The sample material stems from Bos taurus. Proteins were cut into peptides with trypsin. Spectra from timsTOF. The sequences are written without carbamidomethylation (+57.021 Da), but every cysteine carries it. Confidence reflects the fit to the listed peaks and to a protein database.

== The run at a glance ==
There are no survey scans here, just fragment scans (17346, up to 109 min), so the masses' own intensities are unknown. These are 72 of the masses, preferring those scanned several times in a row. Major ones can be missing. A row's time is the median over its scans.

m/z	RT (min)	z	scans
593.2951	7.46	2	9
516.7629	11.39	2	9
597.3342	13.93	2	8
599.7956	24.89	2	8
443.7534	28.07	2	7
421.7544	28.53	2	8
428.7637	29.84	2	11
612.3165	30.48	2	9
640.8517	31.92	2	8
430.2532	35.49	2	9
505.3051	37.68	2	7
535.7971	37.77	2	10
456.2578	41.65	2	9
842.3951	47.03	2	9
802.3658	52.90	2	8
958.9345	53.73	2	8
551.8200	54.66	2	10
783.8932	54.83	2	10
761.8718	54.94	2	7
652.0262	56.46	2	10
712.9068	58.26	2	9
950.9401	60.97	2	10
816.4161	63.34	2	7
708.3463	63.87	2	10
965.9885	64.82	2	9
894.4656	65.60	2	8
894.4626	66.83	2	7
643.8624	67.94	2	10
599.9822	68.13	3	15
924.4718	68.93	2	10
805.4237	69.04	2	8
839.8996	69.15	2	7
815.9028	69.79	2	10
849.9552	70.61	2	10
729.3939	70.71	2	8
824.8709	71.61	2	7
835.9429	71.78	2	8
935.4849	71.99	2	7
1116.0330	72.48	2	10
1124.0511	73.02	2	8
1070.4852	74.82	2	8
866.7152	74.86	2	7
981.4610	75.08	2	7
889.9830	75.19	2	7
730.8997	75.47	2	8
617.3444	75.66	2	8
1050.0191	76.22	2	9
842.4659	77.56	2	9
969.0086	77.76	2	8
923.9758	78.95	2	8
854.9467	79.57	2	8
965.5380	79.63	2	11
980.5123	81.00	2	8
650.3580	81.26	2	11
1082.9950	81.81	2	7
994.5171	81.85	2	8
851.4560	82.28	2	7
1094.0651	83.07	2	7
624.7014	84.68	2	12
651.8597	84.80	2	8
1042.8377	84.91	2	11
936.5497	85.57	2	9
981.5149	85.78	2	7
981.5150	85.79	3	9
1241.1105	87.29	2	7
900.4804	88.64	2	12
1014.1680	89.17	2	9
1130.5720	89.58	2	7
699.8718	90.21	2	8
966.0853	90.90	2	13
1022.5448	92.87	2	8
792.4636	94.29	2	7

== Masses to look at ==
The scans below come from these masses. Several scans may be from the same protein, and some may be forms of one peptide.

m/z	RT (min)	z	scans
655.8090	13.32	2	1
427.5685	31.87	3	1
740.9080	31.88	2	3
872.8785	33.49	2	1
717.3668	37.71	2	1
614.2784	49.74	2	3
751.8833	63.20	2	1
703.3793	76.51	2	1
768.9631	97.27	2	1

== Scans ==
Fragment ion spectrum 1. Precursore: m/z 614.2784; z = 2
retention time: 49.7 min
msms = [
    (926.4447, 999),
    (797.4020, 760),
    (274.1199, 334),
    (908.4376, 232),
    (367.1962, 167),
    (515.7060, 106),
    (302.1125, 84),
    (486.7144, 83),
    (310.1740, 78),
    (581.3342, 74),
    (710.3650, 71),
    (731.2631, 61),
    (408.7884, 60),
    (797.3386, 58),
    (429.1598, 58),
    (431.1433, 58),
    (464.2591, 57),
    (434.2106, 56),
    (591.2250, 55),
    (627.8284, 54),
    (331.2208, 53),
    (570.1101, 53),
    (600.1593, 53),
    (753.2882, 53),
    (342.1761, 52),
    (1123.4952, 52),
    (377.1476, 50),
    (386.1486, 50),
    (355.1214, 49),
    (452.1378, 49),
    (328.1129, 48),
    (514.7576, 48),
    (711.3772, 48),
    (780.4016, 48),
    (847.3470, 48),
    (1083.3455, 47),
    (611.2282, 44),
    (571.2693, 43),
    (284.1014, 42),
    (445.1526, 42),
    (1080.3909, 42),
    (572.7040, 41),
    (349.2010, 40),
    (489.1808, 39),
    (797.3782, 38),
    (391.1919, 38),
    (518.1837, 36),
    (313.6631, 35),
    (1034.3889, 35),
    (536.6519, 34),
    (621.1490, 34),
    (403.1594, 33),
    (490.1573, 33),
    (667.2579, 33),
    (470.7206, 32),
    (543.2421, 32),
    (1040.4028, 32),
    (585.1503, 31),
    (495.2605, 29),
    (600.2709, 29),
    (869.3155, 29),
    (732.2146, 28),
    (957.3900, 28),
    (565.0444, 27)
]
Leading candidate: DWESETIGYK
Conf.: 99%
Protein: Cordon-bleu WH2 repeat protein like 1 (COBLL1, A0A3Q1NNE9)
Fragment ions: y2 at 310.1740, y3 at 367.1962, y5 at 581.3342, y6 at 710.3650, y7 at 797.4020, y8 at 926.4447, b2 at 302.1125, b4 at 518.1837, y8-H2O at 908.4376, b2-H2O at 284.1014, a2 at 274.1199, a3 at 403.1594

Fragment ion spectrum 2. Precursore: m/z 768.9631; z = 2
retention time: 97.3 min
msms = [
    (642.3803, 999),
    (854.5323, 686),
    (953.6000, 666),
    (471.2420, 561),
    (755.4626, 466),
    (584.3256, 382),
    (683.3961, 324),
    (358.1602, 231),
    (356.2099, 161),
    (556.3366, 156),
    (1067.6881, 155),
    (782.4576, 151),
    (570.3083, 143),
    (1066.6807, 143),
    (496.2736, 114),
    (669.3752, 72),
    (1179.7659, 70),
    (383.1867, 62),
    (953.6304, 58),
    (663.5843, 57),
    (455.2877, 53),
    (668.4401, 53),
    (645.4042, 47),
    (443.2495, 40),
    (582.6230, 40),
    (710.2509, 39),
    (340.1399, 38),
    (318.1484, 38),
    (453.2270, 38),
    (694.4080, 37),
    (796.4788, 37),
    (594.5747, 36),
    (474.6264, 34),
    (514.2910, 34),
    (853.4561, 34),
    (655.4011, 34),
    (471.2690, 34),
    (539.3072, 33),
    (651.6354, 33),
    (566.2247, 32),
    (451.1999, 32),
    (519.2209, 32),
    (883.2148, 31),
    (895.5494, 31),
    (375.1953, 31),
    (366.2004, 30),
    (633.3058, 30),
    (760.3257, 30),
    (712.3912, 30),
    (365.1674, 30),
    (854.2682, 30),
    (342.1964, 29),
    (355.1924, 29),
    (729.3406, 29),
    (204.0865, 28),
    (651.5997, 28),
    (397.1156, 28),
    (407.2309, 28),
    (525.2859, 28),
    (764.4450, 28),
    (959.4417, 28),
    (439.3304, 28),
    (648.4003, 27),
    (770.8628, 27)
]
Leading candidate: DIELLVVLPGDIIK
Conf.: 90%
Protein: Cordon-bleu WH2 repeat protein like 1 (COBLL1, A0A3Q1NNE9)
Fragment ions: y6 at 642.3803, y7 at 755.4626, y8 at 854.5323, y9 at 953.6000, y10 at 1066.6807, y11 at 1179.7659, b3 at 358.1602, b4 at 471.2420, b5 at 584.3256, b6 at 683.3961, b7 at 782.4576, b8 at 895.5494, b4-H2O at 453.2270, b7-H2O at 764.4450, a4 at 443.2495, a6 at 655.4011, internal ELLV at 455.2877, internal PGDII at 496.2736, y10 M+1 at 1067.6881

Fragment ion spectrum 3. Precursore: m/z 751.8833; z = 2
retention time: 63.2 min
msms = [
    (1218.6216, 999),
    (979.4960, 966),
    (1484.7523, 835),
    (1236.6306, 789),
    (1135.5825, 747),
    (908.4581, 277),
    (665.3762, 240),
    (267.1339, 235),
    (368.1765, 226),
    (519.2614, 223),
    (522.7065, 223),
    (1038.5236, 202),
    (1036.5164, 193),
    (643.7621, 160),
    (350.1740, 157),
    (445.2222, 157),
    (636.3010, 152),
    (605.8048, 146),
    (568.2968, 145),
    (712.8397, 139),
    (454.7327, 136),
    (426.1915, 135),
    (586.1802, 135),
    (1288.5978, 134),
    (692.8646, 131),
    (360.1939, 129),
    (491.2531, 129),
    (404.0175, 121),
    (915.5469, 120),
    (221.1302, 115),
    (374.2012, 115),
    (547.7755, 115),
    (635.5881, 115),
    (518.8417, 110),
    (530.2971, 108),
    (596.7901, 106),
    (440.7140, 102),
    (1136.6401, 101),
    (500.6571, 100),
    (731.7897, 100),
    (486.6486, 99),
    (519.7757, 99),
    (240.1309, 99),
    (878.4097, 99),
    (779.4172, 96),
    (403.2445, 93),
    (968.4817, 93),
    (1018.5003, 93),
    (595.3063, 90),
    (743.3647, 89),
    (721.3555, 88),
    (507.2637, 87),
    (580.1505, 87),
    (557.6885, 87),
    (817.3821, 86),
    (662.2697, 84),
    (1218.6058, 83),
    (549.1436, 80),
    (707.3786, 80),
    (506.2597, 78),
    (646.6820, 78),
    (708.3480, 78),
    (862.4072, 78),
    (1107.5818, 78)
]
Leading candidate: VFRVYNEAGVTFT
Conf.: 99%
Protein: Glutamate dehydrogenase 1, mitochondrial (GLUD1, P00366)
Fragment ions: y2 at 267.1339, y3 at 368.1765, y6 at 595.3063, b3 at 403.2445, b5 at 665.3762, b6 at 779.4172, b7 at 908.4581, b7²⁺ at 454.7327, b8 at 979.4960, b9 at 1036.5164, b10 at 1135.5825, b10²⁺ at 568.2968, b11 at 1236.6306, y3-H2O at 350.1740, y5-H2O at 506.2597, b9-H2O at 1018.5003, b11-H2O at 1218.6216, parent-NH3²⁺ at 743.3647

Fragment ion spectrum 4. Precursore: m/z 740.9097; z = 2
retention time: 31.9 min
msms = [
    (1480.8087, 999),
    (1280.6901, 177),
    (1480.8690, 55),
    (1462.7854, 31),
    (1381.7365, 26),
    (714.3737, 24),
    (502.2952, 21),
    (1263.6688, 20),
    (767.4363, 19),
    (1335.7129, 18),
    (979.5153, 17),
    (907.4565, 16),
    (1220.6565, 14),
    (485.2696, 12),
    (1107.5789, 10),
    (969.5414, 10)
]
Leading candidate: VTPVDRVPDQLNK
Conf.: 99%
Protein: Zona pellucida sperm-binding protein 3 (ZP3, P48830)
Fragment ions: y4 at 502.2952, y6 at 714.3737, y8 at 969.5414, y8²⁺ at 485.2696, y11 at 1280.6901, y12 at 1381.7365, b7 at 767.4363, b9 at 979.5153, b10 at 1107.5789, b11 at 1220.6565, y11-NH3 at 1263.6688, parent at 1480.8087

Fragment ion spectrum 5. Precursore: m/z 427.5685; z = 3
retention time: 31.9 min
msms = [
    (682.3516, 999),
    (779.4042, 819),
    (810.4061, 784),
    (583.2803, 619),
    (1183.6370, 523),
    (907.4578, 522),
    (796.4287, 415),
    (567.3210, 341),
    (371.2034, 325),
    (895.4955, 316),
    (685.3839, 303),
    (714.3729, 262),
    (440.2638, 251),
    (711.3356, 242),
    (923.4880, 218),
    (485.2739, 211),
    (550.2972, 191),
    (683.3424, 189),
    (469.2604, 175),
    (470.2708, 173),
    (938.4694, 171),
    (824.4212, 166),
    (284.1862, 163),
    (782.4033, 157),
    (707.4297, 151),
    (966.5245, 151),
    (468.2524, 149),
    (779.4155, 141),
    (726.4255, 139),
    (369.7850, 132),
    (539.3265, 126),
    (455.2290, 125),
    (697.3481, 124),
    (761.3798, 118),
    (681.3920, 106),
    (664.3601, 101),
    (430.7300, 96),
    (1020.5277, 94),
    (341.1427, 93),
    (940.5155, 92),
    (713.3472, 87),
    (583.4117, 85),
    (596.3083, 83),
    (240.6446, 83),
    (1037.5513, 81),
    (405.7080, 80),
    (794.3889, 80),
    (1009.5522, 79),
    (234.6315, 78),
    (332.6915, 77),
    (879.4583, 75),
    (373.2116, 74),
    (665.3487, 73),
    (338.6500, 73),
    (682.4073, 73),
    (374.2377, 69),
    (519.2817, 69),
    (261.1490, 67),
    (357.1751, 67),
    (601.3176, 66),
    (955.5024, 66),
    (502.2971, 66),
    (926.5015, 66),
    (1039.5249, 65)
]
Against scan 4, the neutral mass is about 200.12 Da lighter. Recurring here: scan 4's y4, y6 and y8²⁺. Moved by the same mass: that scan's b7 to 567.3210 (b5 here), b9 to 779.4042 (b7 here), b10 to 907.4578 (b8 here), b11 to 1020.5277 (b9 here).
Leading candidate: PVDRVPDQLNK
Conf.: 99%
Protein: Zona pellucida sperm-binding protein 3 (ZP3, P48830)
Fragment ions: y3 at 374.2377, y4 at 502.2971, y6 at 714.3729, y8²⁺ at 485.2739, y10 at 1183.6370, b4 at 468.2524, b4²⁺ at 234.6315, b5 at 567.3210, b6²⁺ at 332.6915, b7 at 779.4042, b8 at 907.4578, b9 at 1020.5277, y6-NH3 at 697.3481, b5-NH3 at 550.2972, b7-H2O at 761.3798, a5 at 539.3265, a8 at 879.4583, internal PDQ at 341.1427, internal DQL at 357.1751, internal VDR at 371.2034, internal VDRV at 470.2708

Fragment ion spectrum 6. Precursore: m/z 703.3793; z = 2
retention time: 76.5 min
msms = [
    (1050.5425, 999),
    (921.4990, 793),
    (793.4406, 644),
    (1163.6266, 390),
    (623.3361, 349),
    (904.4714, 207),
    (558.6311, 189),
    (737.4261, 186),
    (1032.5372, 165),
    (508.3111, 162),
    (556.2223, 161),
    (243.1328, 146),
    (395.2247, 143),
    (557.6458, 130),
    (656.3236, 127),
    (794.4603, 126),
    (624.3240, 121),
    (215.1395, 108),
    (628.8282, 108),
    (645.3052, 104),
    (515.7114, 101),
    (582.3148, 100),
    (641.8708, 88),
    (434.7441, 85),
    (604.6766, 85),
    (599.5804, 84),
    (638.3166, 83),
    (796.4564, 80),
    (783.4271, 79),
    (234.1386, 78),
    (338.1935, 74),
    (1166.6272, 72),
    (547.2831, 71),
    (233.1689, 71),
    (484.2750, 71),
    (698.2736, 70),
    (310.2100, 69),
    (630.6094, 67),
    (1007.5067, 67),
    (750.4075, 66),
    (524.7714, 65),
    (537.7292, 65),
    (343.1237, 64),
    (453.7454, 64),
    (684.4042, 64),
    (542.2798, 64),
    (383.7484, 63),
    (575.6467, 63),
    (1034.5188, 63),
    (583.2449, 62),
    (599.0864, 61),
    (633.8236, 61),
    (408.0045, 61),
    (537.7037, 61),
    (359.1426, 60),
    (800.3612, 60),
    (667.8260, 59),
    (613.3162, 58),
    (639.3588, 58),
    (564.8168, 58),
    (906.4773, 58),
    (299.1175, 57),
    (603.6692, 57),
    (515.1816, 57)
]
Leading candidate: EIIEQGIDLFTK
Conf.: 99%
Protein: Brefeldin A-inhibited guanine nucleotide-exchange protein 1 (ARFGEF1, O46382)
Fragment ions: y3 at 395.2247, y4 at 508.3111, y5 at 623.3361, y7 at 793.4406, y8 at 921.4990, y9 at 1050.5425, y10 at 1163.6266, y10²⁺ at 582.3148, b2 at 243.1328, b5 at 613.3162, b7 at 783.4271, y8-NH3 at 904.4714, y9-H2O at 1032.5372, a2 at 215.1395, internal IIEQ at 484.2750

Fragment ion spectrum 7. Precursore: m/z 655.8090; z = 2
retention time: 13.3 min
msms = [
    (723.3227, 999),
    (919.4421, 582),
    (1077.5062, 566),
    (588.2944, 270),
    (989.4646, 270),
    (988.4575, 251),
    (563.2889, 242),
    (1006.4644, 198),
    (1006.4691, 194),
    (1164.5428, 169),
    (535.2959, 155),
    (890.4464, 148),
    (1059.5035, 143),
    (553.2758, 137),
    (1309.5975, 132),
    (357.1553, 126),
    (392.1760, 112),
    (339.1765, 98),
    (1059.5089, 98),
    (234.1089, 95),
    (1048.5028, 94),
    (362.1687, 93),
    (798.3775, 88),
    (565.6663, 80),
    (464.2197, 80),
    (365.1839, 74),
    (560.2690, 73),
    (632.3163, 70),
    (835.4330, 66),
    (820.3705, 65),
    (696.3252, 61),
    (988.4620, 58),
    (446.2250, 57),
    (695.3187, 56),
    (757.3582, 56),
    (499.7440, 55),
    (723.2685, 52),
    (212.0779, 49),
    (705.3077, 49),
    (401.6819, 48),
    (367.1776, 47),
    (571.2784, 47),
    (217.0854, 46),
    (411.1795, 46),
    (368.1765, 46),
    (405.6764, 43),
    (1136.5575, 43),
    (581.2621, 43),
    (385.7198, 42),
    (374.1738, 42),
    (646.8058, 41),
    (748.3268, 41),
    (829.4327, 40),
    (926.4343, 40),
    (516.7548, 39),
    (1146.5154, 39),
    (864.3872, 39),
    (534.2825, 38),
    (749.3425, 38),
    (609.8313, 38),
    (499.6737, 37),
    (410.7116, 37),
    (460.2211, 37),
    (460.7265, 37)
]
Leading candidate: AASHPVCPVSASQ
Conf.: 99%
Protein: Zona pellucida sperm-binding protein 3 (ZP3, P48830)
Fragment ions: y2 at 234.1089, y4 at 392.1760, y6 at 588.2944, y7 at 748.3268, b4 at 367.1776, b5 at 464.2197, b6 at 563.2889, b7 at 723.3227, b7²⁺ at 362.1687, b8 at 820.3705, b9 at 919.4421, b9²⁺ at 460.2211, b10 at 1006.4691, b11 at 1077.5062, b12 at 1164.5428, y2-NH3 at 217.0854, y4-H2O at 374.1738, y6-NH3 at 571.2784, y9-H2O at 926.4343, b7-H2O at 705.3077, b8-H2O²⁺ at 401.6819, b10-H2O at 988.4620, b11-H2O at 1059.5035, b12-H2O at 1146.5154, a4 at 339.1765, a6 at 535.2959, parent-H2O²⁺ at 646.8058, internal PVC at 357.1553, internal PVCPV at 553.2758, b9²⁺ M+1 at 460.7265

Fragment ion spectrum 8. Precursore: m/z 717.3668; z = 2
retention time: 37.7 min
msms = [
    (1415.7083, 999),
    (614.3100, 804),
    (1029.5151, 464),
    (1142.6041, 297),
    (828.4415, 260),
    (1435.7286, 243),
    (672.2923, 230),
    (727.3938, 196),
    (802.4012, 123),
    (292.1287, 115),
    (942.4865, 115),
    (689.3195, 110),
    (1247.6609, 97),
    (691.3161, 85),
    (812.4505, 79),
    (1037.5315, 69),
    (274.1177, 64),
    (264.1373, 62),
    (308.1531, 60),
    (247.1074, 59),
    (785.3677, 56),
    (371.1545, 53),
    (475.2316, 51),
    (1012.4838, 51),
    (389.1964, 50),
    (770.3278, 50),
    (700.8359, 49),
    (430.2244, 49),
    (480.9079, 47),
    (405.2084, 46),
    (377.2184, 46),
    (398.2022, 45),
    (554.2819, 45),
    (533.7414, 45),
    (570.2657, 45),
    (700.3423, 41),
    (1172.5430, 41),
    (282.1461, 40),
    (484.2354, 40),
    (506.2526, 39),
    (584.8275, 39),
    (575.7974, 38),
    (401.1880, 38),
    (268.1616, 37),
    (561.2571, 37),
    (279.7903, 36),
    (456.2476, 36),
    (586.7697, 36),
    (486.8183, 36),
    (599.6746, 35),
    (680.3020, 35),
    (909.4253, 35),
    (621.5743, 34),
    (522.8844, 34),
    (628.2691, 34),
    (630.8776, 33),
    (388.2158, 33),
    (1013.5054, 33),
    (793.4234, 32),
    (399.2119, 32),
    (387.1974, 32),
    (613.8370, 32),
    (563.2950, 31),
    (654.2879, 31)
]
Leading candidate: QYISNTLPSDAPK
Conf.: 99%
Protein: Cordon-bleu WH2 repeat protein like 1 (COBLL1, A0A3Q1NNE9)
Fragment ions: y4 at 430.2244, y6 at 614.3100, y7 at 727.3938, y8 at 828.4415, y9 at 942.4865, y10 at 1029.5151, y11 at 1142.6041, b2 at 292.1287, b3 at 405.2084, y10-NH3 at 1012.4838, y10-H2O²⁺ at 506.2526, y11-NH3²⁺ at 563.2950, b2-H2O at 274.1177, b3-H2O at 387.1974, b6-H2O at 689.3195, b7-H2O at 802.4012, b11-H2O at 1172.5430, a2 at 264.1373, a3 at 377.2184, internal PSDA at 371.1545

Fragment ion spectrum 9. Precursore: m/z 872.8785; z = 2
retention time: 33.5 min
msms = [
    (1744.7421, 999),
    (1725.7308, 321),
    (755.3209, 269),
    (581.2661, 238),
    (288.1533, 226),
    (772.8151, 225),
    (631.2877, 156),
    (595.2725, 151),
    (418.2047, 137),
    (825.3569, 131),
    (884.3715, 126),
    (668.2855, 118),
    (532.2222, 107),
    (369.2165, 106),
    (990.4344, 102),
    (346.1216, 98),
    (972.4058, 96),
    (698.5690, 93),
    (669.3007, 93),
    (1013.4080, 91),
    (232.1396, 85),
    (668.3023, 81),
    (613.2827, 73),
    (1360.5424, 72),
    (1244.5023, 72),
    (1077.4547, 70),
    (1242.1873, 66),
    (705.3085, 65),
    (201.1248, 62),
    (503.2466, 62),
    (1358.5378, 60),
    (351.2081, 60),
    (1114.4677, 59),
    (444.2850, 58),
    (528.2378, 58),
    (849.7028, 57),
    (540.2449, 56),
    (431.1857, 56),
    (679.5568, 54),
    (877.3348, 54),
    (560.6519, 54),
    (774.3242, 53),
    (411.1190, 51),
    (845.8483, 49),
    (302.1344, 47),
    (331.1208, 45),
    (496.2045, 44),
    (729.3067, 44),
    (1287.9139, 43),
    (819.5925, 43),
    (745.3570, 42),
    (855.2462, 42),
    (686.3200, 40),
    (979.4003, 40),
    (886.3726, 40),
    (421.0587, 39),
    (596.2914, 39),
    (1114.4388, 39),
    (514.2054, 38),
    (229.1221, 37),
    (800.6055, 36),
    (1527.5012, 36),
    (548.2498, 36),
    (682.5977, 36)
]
Leading candidate: SLSVDETEESSYGEGR
Conf.: 99%
Protein: Cordon-bleu WH2 repeat protein like 1 (COBLL1, A0A3Q1NNE9)
Fragment ions: y2 at 232.1396, y4 at 418.2047, y5 at 581.2661, y6 at 668.3023, y7 at 755.3209, y8 at 884.3715, y9 at 1013.4080, y10 at 1114.4677, y12 at 1358.5378, y13²⁺ at 729.3067, y14²⁺ at 772.8151, b2 at 201.1248, b3 at 288.1533, b6 at 631.2877, b9 at 990.4344, b10 at 1077.4547, b4-H2O at 369.2165, b6-H2O at 613.2827, b9-H2O at 972.4058, parent at 1744.7421, internal SVD at 302.1344, internal DET at 346.1216

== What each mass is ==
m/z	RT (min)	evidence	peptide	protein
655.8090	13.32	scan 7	AASHPVCPVSASQ	ZP3
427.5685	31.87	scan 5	PVDRVPDQLNK	ZP3
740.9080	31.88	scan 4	VTPVDRVPDQLNK	ZP3
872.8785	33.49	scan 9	SLSVDETEESSYGEGR	COBLL1
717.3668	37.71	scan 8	QYISNTLPSDAPK	COBLL1
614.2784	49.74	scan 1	DWESETIGYK	COBLL1
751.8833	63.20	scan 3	VFRVYNEAGVTFT	GLUD1
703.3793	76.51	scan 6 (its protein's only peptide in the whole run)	EIIEQGIDLFTK	ARFGEF1 (rests on one peptide)
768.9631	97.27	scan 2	DIELLVVLPGDIIK	COBLL1

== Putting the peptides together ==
- Scans 1, 2, 8 and 9: 4 peptides of Cordon-bleu WH2 repeat protein like 1 (COBLL1, A0A3Q1NNE9). These scans cover residues 85-98, 320-332, 365-380 and 826-835 of its 1213 residues.
- Scans 4, 5 and 7: 3 peptides of Zona pellucida sperm-binding protein 3 (ZP3, P48830). These scans cover residues 285-297 and 409-421 of its 421 residues.